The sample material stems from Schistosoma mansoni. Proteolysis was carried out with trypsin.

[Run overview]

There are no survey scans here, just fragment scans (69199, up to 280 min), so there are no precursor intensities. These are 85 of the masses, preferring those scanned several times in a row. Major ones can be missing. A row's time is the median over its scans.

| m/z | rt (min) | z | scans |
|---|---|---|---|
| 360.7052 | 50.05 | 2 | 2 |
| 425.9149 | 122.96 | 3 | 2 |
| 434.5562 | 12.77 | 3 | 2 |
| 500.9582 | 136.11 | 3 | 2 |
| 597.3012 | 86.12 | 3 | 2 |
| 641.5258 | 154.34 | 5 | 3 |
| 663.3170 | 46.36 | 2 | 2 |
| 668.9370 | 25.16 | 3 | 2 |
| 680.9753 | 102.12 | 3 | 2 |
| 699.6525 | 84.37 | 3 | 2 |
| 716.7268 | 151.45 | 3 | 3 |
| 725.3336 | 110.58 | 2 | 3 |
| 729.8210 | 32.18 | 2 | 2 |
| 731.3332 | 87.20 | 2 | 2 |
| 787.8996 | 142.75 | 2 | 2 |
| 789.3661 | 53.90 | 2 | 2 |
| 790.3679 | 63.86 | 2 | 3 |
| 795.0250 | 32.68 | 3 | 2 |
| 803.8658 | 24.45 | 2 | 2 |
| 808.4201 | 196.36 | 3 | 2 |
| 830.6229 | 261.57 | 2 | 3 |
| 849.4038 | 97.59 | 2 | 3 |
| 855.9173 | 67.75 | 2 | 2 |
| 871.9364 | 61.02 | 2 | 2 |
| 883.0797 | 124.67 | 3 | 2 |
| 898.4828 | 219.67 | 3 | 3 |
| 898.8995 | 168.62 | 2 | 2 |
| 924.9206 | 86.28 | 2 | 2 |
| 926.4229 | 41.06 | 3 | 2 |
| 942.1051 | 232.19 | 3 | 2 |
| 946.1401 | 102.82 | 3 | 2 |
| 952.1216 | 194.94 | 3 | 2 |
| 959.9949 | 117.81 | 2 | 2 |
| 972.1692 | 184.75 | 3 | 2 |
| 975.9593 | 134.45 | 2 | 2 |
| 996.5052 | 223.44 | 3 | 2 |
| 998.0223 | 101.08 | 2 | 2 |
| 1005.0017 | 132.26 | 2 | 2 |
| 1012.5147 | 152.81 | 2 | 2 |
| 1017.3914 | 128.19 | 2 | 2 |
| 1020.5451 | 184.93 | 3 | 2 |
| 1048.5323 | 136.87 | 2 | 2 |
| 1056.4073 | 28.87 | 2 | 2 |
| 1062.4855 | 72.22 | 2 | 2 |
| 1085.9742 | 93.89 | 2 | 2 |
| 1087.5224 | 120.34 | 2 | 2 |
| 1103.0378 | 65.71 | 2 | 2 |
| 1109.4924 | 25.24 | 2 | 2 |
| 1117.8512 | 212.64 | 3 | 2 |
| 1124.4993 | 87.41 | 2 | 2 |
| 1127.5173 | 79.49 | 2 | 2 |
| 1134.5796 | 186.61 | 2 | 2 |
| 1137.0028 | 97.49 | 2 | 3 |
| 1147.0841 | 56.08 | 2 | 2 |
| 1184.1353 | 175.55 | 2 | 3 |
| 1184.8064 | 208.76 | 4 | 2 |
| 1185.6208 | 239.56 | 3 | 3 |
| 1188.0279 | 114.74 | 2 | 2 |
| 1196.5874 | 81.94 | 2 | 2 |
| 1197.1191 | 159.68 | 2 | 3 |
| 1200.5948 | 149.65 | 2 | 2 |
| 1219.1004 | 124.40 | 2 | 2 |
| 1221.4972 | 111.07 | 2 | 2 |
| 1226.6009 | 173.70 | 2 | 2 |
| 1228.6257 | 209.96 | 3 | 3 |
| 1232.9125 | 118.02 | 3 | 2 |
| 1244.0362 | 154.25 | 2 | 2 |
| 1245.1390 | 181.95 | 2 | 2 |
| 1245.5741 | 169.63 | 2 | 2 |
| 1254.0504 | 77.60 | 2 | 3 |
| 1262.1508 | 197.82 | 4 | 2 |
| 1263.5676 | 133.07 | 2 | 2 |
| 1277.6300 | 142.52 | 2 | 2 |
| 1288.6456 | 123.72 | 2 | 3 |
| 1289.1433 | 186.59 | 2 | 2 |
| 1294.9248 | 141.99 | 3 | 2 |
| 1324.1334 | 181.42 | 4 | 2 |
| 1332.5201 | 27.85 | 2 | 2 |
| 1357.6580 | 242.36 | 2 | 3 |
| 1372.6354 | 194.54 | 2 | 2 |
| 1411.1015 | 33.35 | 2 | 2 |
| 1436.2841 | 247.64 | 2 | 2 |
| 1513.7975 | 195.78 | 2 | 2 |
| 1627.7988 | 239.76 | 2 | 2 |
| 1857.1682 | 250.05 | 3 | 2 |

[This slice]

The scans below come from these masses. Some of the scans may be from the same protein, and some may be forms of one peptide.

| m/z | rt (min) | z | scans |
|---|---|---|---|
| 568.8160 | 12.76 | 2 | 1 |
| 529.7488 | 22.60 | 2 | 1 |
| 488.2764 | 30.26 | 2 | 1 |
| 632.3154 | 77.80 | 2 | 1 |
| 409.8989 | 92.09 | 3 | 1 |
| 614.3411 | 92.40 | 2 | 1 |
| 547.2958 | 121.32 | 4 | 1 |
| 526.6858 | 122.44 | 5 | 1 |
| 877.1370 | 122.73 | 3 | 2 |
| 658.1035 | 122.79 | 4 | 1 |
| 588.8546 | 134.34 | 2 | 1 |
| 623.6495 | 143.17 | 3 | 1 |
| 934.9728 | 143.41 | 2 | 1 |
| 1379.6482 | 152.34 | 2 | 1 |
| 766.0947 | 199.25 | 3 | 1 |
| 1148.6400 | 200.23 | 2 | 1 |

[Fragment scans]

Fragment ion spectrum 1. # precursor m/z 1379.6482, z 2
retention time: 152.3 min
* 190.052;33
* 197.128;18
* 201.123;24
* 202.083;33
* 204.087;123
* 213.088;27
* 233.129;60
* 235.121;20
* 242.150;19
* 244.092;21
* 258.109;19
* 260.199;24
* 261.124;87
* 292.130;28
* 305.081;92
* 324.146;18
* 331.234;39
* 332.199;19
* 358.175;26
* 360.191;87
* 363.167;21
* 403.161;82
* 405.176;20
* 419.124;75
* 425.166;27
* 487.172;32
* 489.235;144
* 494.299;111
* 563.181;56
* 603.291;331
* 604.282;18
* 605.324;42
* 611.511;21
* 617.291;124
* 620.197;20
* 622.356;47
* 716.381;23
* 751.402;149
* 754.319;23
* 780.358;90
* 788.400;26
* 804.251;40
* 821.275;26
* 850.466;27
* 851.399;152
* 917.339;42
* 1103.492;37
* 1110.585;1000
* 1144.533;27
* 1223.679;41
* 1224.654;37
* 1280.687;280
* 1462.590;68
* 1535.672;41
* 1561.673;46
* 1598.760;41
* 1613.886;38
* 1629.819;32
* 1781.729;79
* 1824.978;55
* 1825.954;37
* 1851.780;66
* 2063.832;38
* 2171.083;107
Peptide call: SNSNC(cam)EEITNETVGIPYVEQYALK, confident, 99%
From: Vta1 domain-containing protein (G4VTT5)
Explained peaks: 201.123 is internal TV, 202.083 is b2, 244.092 is internal NE, 258.109 is internal EQ, 260.199 is y2, 261.124 is a3, 292.130 is internal QY, 331.234 is y3, 360.191 is internal PYV, 363.167 is internal QYA, 403.161 is b4, 419.124 is internal C(cam)EE, 489.235 is internal PYVE, 494.299 is y4, 563.181 is b5, 605.324 is y5-NH3, 617.291 is internal PYVEQ, 622.356 is y5, 751.402 is y6, 780.358 is internal PYVEQY, 804.251 is b7-NH3, 821.275 is b7, 850.466 is y7, 917.339 is b8-NH3, 1110.585 is y9, 1223.679 is y10, 1280.687 is y11

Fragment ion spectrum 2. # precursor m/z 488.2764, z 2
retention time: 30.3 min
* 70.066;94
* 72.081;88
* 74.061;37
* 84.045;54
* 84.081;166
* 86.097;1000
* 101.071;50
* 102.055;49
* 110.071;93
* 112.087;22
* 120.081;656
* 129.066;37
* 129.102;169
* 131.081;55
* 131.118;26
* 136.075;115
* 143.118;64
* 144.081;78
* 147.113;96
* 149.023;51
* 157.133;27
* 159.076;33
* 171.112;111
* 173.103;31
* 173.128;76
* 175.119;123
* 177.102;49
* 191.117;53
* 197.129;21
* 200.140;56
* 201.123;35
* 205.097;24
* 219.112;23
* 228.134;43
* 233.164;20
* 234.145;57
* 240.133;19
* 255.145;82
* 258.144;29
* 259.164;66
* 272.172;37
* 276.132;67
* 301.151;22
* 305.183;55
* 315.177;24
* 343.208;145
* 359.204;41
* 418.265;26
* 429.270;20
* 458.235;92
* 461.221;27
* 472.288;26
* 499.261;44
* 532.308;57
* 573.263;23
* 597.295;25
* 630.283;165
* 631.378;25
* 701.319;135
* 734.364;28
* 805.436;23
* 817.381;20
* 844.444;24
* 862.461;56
Peptide call: LGSSVNLASK, confident, 99%
From: peptidyl-tRNA hydrolase (G4VFP2)
Explained peaks: 72.081 is immonium V, 84.081 is immonium K-NH3, 86.097 is immonium L/I, 129.102 is y1-H2O, 143.118 is a2, 147.113 is y1, 171.112 is b2, 234.145 is y2, 240.133 is b3-H2O, 258.144 is b3, 301.151 is internal SVN, 305.183 is y3, 418.265 is y4, 532.308 is y5, 631.378 is y6, 805.436 is y8, 844.444 is y9-H2O, 862.461 is y9

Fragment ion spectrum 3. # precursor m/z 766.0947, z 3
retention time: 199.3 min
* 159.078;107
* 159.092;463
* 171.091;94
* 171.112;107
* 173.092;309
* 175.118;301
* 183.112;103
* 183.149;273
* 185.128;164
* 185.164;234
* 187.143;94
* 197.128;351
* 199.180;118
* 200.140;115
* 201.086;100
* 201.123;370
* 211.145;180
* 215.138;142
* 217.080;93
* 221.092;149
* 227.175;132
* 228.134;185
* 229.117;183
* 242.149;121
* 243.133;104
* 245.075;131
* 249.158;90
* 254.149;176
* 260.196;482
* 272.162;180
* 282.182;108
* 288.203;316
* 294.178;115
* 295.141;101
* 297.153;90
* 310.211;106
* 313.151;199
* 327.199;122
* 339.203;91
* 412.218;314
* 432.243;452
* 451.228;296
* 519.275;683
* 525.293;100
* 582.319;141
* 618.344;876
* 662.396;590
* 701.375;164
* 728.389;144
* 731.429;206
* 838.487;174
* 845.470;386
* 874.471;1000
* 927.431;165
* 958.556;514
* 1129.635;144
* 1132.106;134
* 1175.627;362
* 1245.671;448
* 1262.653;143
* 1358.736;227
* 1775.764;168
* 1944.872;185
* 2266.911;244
Peptide call: GTATVLGIGPALASEINLVSGDLK, fairly confident, 90%
From: peptidyl-tRNA hydrolase (G4VFP2)
Explained peaks: 159.078 is b2, 228.134 is internal GIG, 254.149 is internal ATV-H2O, 260.196 is y2, 272.162 is internal ATV, 282.182 is internal PAL, 313.151 is b4-H2O, 327.199 is internal NLV, 339.203 is internal IGPA, 412.218 is b5-H2O, 432.243 is y4, 519.275 is y5, 582.319 is b7-H2O, 618.344 is y6, 731.429 is y7, 845.470 is y8, 958.556 is y9, 1245.671 is y12, 1358.736 is y13

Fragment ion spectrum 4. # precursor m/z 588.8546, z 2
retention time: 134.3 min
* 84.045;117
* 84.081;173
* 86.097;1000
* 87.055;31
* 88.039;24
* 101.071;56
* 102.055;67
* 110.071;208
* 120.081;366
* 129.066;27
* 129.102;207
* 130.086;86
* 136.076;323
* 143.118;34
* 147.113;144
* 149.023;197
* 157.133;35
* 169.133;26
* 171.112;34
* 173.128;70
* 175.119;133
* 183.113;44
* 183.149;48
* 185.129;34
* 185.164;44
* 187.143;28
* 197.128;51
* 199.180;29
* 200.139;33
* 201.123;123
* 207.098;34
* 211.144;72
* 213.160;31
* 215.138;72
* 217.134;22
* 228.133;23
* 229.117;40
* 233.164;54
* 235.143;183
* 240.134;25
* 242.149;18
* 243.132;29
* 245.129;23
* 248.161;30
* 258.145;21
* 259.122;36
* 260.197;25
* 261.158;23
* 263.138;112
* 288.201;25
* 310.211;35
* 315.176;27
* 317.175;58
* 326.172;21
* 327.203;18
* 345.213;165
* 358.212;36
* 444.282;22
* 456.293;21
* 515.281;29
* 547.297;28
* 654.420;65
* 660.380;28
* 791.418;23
Peptide call: YVIFPLVPTK, confident, 99%
From: Tyrosine--tRNA ligase (A0A3Q0KLH2)
Explained peaks: 84.081 is immonium K-NH3, 86.097 is immonium L/I, 120.081 is immonium F, 129.102 is y1-H2O, 130.086 is y1-NH3, 136.076 is immonium Y, 147.113 is y1, 169.133 is internal VP-CO, 183.149 is internal PL-CO, 185.164 is internal VI-CO, 197.128 is internal VP, 211.144 is internal PL, 213.160 is internal VI, 233.164 is internal IF-CO, 235.143 is a2, 245.129 is b2-H2O, 248.161 is y2, 261.158 is internal IF, 263.138 is b2, 310.211 is internal PLV, 327.203 is y3-H2O, 345.213 is y3, 358.212 is b3-H2O, 444.282 is y4, 654.420 is y6

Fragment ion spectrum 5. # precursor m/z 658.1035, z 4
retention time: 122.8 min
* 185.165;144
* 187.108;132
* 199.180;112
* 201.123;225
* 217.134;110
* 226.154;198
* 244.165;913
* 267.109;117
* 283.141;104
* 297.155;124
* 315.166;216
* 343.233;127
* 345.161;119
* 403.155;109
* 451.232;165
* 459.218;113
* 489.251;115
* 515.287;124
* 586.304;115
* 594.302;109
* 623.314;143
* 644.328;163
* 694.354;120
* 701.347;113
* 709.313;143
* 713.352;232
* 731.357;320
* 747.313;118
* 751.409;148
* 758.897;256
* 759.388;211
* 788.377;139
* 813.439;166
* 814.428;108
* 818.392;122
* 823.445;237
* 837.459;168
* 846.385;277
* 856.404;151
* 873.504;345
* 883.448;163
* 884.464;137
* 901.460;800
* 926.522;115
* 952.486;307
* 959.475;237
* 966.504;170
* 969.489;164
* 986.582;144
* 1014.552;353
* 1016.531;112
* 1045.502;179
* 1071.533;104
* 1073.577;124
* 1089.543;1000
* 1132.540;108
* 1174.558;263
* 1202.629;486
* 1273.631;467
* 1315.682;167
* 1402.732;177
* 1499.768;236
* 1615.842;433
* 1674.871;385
Peptide call: LSDKAESLGLVNSIIHDAGHTQVPK, confident, 99%
From: peptidyl-tRNA hydrolase (G4VFP2)
Explained peaks: 201.123 is b2, 226.154 is y2-H2O, 244.165 is y2, 315.166 is internal DKA, 343.233 is y3, 451.232 is b9 2+, 515.287 is b5, 644.328 is b6, 713.352 is b7-H2O, 731.357 is b7, 758.897 is y14 2+, 837.459 is y8, 883.448 is b9-H2O, 884.464 is y17-H2O 2+, 901.460 is b9, 952.486 is y9, 1014.552 is b10, 1071.533 is y10-H2O, 1089.543 is y10, 1202.629 is y11, 1402.732 is y13, 1499.768 is y14-NH3, 1615.842 is y15

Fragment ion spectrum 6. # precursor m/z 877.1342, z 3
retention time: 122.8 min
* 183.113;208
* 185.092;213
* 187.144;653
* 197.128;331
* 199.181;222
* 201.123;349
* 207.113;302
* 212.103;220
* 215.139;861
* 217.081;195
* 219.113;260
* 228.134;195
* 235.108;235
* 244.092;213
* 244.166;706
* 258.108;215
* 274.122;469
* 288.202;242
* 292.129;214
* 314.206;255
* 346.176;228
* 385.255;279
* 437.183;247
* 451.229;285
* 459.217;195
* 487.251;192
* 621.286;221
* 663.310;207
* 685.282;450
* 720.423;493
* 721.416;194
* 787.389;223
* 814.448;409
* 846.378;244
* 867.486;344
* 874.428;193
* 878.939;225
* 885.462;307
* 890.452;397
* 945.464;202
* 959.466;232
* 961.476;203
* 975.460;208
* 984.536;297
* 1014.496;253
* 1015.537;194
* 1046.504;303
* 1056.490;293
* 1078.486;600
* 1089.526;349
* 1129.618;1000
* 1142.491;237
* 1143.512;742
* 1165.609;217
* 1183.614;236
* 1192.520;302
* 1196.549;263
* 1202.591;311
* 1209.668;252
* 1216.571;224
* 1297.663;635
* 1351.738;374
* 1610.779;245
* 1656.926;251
Same neutral mass as scan 5, at another charge and at about the same time. Shared peaks include that scan's b2, b9 2+, y2 and y10.
Peptide call: LSDKAESLGLVNSIIHDAGHTQVPK, tentative, 60%
From: peptidyl-tRNA hydrolase (G4VFP2), if the peptide is right
Explained peaks: 183.113 is b2-H2O, 201.123 is b2, 244.166 is y2, 451.229 is b9 2+, 984.536 is y19-H2O 2+, 1089.526 is y10, 1209.668 is b12-H2O, 1297.663 is b13-NH3

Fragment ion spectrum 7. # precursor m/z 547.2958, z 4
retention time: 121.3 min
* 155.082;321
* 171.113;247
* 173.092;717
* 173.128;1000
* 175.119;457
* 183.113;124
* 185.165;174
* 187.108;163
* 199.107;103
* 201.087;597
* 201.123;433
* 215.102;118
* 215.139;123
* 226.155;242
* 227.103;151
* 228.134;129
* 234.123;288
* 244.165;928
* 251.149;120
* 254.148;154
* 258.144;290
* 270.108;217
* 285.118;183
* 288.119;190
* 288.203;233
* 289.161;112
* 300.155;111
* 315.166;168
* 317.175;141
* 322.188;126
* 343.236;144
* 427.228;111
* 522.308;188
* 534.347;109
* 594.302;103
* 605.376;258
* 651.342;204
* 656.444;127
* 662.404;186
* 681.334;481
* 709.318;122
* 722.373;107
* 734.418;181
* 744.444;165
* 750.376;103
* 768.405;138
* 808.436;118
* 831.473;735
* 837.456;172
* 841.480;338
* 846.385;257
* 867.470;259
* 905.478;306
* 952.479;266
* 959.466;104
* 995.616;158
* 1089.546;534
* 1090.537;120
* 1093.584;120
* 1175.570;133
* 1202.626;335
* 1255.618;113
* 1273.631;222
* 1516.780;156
Compared with scan 5, this peptide measures about 443.23 Da lighter. The peaks in common include scan 5's y2, y3, y8, y9, y10 and y11. Shifted by that mass: that scan's b7 to 288.119 (b3 here).
Peptide call: AESLGLVNSIIHDAGHTQVPK, confident, 99%
From: peptidyl-tRNA hydrolase (G4VFP2)
Explained peaks: 173.092 is a2, 201.087 is b2, 226.155 is y2-H2O, 244.165 is y2, 258.144 is internal SLG, 270.108 is b3-H2O, 288.119 is b3, 315.166 is internal NSI, 343.236 is y3, 750.376 is y14-NH3 2+, 808.436 is y15 2+, 837.456 is y8, 952.479 is y9, 1089.546 is y10, 1093.584 is precursor 2+, 1202.626 is y11, 1516.780 is y14

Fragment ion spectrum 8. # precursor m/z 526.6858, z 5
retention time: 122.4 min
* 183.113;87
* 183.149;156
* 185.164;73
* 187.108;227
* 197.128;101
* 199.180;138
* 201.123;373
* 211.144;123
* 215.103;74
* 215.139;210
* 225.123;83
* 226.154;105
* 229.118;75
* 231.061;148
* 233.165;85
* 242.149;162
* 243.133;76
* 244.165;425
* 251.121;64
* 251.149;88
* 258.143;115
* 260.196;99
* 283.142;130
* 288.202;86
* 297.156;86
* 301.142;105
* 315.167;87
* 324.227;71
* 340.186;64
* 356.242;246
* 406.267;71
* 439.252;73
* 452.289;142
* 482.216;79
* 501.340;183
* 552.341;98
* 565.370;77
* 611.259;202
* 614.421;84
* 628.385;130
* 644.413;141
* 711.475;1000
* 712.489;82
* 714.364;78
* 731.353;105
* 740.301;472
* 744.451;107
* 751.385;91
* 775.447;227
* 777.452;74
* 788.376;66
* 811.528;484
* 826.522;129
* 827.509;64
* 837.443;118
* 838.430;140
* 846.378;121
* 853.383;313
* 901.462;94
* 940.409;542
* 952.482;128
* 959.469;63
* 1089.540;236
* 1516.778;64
The same neutral mass as scan 5, in a different charge state and at about the same time. Shared peaks include that scan's b2, b7, b9, y2, y9 and y10.
Peptide call: LSDKAESLGLVNSIIHDAGHTQVPK, fairly confident, 90%
From: peptidyl-tRNA hydrolase (G4VFP2)
Explained peaks: 183.113 is b2-H2O, 201.123 is b2, 226.154 is y2-H2O, 244.165 is y2, 258.143 is b5 2+, 731.353 is b7, 901.462 is b9, 952.482 is y9, 1089.540 is y10, 1516.778 is y14

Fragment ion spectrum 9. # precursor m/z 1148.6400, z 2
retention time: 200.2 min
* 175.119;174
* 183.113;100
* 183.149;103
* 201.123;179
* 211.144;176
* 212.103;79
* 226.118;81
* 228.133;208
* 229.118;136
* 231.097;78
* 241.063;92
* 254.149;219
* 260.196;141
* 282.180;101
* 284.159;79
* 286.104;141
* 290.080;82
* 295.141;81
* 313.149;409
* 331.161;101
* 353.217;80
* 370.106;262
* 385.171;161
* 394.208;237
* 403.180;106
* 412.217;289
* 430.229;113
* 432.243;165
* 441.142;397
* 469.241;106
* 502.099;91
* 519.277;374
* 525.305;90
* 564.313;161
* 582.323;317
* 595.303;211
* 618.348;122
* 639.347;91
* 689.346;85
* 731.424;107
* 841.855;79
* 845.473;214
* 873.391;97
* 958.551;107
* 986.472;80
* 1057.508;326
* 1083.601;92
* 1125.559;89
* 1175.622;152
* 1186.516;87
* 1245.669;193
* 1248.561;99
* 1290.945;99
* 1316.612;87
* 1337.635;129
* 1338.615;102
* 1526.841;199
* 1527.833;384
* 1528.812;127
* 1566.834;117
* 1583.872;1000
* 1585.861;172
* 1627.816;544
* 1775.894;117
Same neutral mass as scan 3, in a different charge state. The peaks in common include scan 3's y2, y4, y5, y6, y7, y8, y9 and y12.
Peptide call: GTATVLGIGPALASEINLVSGDLK, confident, 99%
From: peptidyl-tRNA hydrolase (G4VFP2)
Explained peaks: 212.103 is b3-H2O, 226.118 is internal GPA, 228.133 is internal GIG, 260.196 is y2, 282.180 is internal PAL, 313.149 is b4-H2O, 331.161 is b4, 353.217 is internal PALA, 412.217 is b5-H2O, 430.229 is b5, 432.243 is y4, 519.277 is y5, 525.305 is b6-H2O, 582.323 is b7-H2O, 618.348 is y6, 731.424 is y7, 845.473 is y8, 958.551 is y9, 1245.669 is y12, 1526.841 is y15, 1566.834 is y16-NH3, 1583.872 is y16

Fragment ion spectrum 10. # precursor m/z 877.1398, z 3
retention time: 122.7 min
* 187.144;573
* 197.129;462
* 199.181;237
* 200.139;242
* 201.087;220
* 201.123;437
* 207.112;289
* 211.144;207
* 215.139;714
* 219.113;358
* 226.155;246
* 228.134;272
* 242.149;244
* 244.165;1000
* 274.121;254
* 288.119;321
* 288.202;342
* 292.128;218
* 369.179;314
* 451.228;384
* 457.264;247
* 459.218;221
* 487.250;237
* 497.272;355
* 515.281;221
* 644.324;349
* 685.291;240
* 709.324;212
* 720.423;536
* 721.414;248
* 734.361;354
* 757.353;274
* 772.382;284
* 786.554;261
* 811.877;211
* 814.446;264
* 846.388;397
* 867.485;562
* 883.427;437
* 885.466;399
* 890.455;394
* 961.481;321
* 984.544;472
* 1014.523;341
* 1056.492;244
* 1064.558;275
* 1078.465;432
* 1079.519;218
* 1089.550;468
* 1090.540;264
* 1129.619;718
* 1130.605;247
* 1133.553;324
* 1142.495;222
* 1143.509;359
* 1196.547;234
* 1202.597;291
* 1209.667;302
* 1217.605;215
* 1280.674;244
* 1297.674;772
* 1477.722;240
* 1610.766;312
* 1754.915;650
Same neutral mass as scan 8, at another charge and at about the same time. Shared peaks include that scan's b2, y2 and y10.
Peptide call: LSDKAESLGLVNSIIHDAGHTQVPK, fairly confident, 90%
From: peptidyl-tRNA hydrolase (G4VFP2)
Explained peaks: 201.123 is b2, 226.155 is y2-H2O, 244.165 is y2, 288.119 is internal AES, 497.272 is b5-H2O, 515.281 is b5, 644.324 is b6, 984.544 is y19-H2O 2+, 1089.550 is y10

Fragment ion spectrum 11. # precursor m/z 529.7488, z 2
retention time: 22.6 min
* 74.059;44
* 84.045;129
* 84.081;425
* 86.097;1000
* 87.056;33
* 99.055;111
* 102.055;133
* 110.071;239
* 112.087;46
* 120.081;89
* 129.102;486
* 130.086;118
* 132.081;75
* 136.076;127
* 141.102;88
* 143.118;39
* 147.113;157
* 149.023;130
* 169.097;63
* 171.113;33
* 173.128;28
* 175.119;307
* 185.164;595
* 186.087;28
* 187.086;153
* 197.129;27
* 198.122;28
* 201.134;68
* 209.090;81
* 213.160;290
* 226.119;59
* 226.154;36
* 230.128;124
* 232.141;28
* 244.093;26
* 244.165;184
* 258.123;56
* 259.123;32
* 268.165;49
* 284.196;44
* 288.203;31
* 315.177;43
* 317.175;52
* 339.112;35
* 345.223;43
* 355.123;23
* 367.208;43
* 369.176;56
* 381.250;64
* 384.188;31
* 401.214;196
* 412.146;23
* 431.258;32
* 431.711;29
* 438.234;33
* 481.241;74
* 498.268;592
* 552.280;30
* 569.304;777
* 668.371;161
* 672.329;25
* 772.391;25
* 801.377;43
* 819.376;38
Peptide call: AWEDQGQPK, fairly confident, 90%
From: peptidyl-tRNA hydrolase (G4VFP2)
Explained peaks: 84.045 is immonium E-H2O, 84.081 is immonium K-NH3, 102.055 is immonium E, 129.102 is y1-H2O, 130.086 is y1-NH3, 147.113 is y1, 226.154 is y2-H2O, 230.128 is a2, 244.165 is y2, 258.123 is b2, 672.329 is y6, 801.377 is y7

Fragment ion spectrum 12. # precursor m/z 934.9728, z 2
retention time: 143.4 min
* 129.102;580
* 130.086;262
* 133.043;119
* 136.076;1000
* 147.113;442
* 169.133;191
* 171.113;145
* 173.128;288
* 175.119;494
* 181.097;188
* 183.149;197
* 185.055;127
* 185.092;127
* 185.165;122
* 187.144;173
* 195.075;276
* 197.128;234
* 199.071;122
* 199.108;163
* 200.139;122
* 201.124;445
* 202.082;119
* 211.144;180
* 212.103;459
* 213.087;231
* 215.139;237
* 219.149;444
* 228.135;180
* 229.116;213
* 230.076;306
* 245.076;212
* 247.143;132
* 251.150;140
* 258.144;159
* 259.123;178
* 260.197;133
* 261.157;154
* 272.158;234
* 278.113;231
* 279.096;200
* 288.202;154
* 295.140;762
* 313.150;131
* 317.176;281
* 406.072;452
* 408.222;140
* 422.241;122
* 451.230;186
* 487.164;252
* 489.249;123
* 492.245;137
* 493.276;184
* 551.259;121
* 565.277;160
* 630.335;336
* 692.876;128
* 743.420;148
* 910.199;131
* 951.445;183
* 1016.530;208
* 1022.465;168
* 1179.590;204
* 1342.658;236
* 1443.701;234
Peptide call: NPTITYYC(cam)LLHAFQK, confident, 99%
From: Vta1 domain-containing protein (G4VTT5)
Explained peaks: 129.102 is y1-H2O, 130.086 is y1-NH3, 133.043 is immonium C(cam), 136.076 is immonium Y, 147.113 is y1, 195.075 is b2-NH3, 212.103 is b2, 258.144 is y2-NH3, 295.140 is b3-H2O, 313.150 is b3, 408.222 is b4-H2O, 422.241 is y3, 487.164 is internal YYC(cam), 493.276 is y4, 630.335 is y5, 743.420 is y6, 1016.530 is y8, 1179.590 is y9, 1342.658 is y10, 1443.701 is y11

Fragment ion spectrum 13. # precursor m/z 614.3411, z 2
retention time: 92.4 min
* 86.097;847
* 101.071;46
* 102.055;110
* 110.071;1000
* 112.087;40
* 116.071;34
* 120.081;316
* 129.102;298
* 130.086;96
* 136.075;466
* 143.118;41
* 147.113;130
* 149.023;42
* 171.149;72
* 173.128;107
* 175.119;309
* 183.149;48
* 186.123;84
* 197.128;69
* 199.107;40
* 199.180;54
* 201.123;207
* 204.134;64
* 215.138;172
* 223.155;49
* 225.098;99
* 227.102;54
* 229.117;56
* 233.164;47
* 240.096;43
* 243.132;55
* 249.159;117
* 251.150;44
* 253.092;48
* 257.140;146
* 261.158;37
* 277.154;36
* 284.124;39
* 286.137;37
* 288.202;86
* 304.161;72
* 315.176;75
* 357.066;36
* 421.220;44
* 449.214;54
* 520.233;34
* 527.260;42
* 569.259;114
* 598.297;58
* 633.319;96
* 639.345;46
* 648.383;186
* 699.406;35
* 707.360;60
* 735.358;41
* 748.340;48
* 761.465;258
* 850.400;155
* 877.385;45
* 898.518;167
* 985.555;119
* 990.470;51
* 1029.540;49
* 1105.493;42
Peptide call: ELSHLNVFLR, fairly confident, 90%
From: Vta1 domain-containing protein (G4VTT5)
Explained peaks: 86.097 is immonium L/I, 102.055 is a1, 110.071 is immonium H, 112.087 is immonium R-NH3, 120.081 is immonium F, 173.128 is internal LS-CO, 175.119 is y1, 201.123 is internal LS, 215.138 is a2, 223.155 is internal HL-CO, 225.098 is internal SH, 233.164 is internal FL-CO, 243.132 is b2, 251.150 is internal HL, 261.158 is internal FL, 288.202 is y2, 449.214 is b4-H2O, 648.383 is y5, 761.465 is y6, 898.518 is y7, 985.555 is y8
Probably co-isolated: HFLEAHDLEDISEER, charge 3, m/z 613.95; its peaks: 304.161 is y2, 520.233 is y4, 527.260 is b4, 598.297 is b5, 633.319 is y5, 735.358 is b6, 877.385 is y7, 990.470 is y8, 1105.493 is y9

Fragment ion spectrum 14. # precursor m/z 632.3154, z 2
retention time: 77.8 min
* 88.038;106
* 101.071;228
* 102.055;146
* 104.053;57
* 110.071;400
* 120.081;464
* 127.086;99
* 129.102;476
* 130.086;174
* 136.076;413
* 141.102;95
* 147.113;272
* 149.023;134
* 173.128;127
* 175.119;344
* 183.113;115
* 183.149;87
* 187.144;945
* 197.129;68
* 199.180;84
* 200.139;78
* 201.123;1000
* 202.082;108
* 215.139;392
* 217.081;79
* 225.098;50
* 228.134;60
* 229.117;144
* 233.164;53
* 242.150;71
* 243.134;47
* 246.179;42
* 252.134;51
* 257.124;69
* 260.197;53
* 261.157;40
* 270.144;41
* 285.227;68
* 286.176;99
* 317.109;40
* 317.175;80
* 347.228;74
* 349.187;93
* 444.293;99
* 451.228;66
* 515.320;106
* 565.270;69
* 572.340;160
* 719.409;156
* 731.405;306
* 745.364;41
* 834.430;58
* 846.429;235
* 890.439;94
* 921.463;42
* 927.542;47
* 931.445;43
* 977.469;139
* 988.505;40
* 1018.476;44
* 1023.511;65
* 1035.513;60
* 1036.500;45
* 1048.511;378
Peptide call: DINSDFGPATVK, confident, 99%
From: Vta1 domain-containing protein (G4VTT5)
Explained peaks: 88.038 is a1, 120.081 is immonium F, 129.102 is y1-H2O, 130.086 is y1-NH3, 147.113 is y1, 201.123 is a2, 229.117 is b2, 246.179 is y2, 252.134 is internal PAT-H2O, 270.144 is internal PAT, 317.109 is internal NSD, 347.228 is y3, 515.320 is y5, 572.340 is y6, 719.409 is y7, 834.430 is y8, 921.463 is y9, 1018.476 is y10-NH3, 1035.513 is y10

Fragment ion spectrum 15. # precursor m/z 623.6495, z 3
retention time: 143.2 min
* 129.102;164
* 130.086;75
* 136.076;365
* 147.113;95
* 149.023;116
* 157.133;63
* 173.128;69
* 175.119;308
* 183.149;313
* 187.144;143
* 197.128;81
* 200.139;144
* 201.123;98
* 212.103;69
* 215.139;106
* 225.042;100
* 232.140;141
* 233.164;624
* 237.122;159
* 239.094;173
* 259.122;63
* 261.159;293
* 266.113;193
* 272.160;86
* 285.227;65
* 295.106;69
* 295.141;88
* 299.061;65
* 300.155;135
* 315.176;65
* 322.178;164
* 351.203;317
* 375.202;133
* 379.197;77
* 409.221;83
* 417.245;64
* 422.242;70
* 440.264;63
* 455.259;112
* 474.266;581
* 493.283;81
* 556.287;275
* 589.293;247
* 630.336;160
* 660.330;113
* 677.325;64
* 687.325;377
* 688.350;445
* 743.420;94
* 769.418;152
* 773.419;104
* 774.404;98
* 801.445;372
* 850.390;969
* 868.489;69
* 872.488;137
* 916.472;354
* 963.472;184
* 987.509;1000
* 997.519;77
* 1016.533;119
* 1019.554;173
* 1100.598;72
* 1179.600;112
The same neutral mass as scan 12, in a different charge state and at about the same time. Recurring here: that scan's b2, y1, y3, y4, y5, y6, y8 and y9.
Peptide call: NPTITYYC(cam)LLHAFQK, fairly confident, 90%
From: Vta1 domain-containing protein (G4VTT5)
Explained peaks: 129.102 is y1-H2O, 130.086 is y1-NH3, 136.076 is immonium Y, 147.113 is y1, 212.103 is b2, 295.141 is b3-H2O, 422.242 is y3, 493.283 is y4, 630.336 is y5, 743.420 is y6, 1016.533 is y8, 1179.600 is y9
Probably co-isolated: EGPIYMFFSR, charge 2, m/z 623.80; its peaks: 175.119 is y1, 409.221 is y3, 556.287 is y4, 687.325 is y5, 850.390 is y6, 963.472 is y7

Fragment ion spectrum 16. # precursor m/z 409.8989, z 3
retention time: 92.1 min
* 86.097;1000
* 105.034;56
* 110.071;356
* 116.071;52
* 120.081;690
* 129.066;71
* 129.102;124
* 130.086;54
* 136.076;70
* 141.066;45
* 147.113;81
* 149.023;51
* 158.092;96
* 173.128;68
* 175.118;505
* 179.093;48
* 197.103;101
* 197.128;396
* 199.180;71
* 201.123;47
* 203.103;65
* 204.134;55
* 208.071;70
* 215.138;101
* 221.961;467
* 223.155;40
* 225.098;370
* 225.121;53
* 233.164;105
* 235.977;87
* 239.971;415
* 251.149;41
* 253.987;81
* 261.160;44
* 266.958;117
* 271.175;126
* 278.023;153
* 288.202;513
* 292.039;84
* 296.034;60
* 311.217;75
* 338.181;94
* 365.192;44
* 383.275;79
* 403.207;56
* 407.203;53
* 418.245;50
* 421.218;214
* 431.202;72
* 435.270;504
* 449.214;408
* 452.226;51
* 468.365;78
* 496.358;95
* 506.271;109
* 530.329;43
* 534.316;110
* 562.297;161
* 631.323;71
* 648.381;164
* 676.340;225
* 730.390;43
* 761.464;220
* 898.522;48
The same neutral mass as scan 13, at another charge and at about the same time. Recurring here: scan 13's y1, y2, y5, y6 and y7.
Peptide call: ELSHLNVFLR, confident, 99%
From: Vta1 domain-containing protein (G4VTT5)
Explained peaks: 86.097 is immonium L/I, 110.071 is immonium H, 120.081 is immonium F, 158.092 is y1-NH3, 173.128 is internal LS-CO, 175.118 is y1, 197.103 is internal SH-CO, 201.123 is internal LS, 215.138 is a2, 223.155 is internal HL-CO, 225.098 is internal SH, 225.121 is b2-H2O, 233.164 is internal FL-CO, 251.149 is internal HL, 261.160 is internal FL, 271.175 is y2-NH3, 288.202 is y2, 338.181 is internal LSH, 365.192 is internal HLN, 418.245 is y3-NH3, 435.270 is y3, 449.214 is b4-H2O, 452.226 is internal SHLN, 562.297 is b5-H2O, 648.381 is y5, 676.340 is b6-H2O, 761.464 is y6, 898.522 is y7

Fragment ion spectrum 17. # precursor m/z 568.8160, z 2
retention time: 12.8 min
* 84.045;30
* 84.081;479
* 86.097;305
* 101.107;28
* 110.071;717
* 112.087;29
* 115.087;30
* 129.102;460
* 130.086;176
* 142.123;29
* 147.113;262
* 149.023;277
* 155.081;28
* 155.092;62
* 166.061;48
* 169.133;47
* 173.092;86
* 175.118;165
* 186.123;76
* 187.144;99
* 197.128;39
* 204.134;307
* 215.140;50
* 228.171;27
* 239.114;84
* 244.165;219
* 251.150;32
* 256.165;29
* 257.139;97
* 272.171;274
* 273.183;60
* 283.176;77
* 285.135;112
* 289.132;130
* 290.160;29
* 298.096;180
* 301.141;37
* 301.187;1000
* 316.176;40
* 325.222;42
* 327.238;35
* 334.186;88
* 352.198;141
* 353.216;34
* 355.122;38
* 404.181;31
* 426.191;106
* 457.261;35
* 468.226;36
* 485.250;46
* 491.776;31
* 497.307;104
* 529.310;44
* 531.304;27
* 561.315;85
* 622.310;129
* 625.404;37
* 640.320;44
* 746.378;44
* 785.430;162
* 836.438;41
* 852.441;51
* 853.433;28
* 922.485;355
Peptide call: LTHC(cam)KPVPGK, confident, 99%
From: peptidyl-tRNA hydrolase (G4VFP2)
Explained peaks: 84.081 is immonium K-NH3, 86.097 is immonium L/I, 101.107 is immonium K, 110.071 is immonium H, 129.102 is y1-H2O, 130.086 is y1-NH3, 147.113 is y1, 155.081 is internal PG, 186.123 is y2-H2O, 187.144 is a2, 197.128 is b2-H2O, 204.134 is y2, 215.140 is b2, 239.114 is internal TH, 283.176 is y3-H2O, 289.132 is internal C(cam)K, 298.096 is internal HC(cam), 301.187 is y3, 325.222 is internal KPV, 334.186 is b3-H2O, 352.198 is b3, 426.191 is internal HC(cam)K, 485.250 is internal C(cam)KPV, 497.307 is y5, 622.310 is b5-H2O, 625.404 is y6, 640.320 is b5, 785.430 is y7, 836.438 is b7, 922.485 is y8

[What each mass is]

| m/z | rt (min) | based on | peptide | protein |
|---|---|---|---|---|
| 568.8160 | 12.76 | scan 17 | LTHC(cam)KPVPGK | peptidyl-tRNA hydrolase (G4VFP2) |
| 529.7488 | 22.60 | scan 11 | AWEDQGQPK | peptidyl-tRNA hydrolase (G4VFP2) |
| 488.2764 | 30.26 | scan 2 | LGSSVNLASK | peptidyl-tRNA hydrolase (G4VFP2) |
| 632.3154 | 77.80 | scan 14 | DINSDFGPATVK | Vta1 domain-containing protein (G4VTT5) |
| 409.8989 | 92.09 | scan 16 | ELSHLNVFLR | Vta1 domain-containing protein (G4VTT5) |
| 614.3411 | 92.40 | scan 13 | ELSHLNVFLR | Vta1 domain-containing protein (G4VTT5) |
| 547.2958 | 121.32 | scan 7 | AESLGLVNSIIHDAGHTQVPK | peptidyl-tRNA hydrolase (G4VFP2) |
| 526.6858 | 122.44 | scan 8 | LSDKAESLGLVNSIIHDAGHTQVPK | peptidyl-tRNA hydrolase (G4VFP2) |
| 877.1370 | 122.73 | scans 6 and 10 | LSDKAESLGLVNSIIHDAGHTQVPK | peptidyl-tRNA hydrolase (G4VFP2) |
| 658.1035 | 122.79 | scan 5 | LSDKAESLGLVNSIIHDAGHTQVPK | peptidyl-tRNA hydrolase (G4VFP2) |
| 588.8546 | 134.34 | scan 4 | YVIFPLVPTK | Tyrosine--tRNA ligase (A0A3Q0KLH2) |
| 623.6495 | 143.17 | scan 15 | NPTITYYC(cam)LLHAFQK | Vta1 domain-containing protein (G4VTT5) |
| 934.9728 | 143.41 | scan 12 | NPTITYYC(cam)LLHAFQK | Vta1 domain-containing protein (G4VTT5) |
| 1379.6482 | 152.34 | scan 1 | SNSNC(cam)EEITNETVGIPYVEQYALK | Vta1 domain-containing protein (G4VTT5) |
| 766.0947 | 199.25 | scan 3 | GTATVLGIGPALASEINLVSGDLK | peptidyl-tRNA hydrolase (G4VFP2) |
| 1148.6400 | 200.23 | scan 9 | GTATVLGIGPALASEINLVSGDLK | peptidyl-tRNA hydrolase (G4VFP2) |

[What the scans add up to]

- Scans 1, 12, 13, 14, 15 and 16: 4 peptides of Vta1 domain-containing protein (G4VTT5). These scans cover residues 9-18, 27-41, 69-92 and 101-112 of its 258 residues.
- Scans 2, 3, 5, 7, 8, 9, 10, 11 and 17: 6 peptides of peptidyl-tRNA hydrolase (G4VFP2). These scans cover residues 26-45, 88-96 and 110-158 of its 161 residues. Scan 6 may belong here too.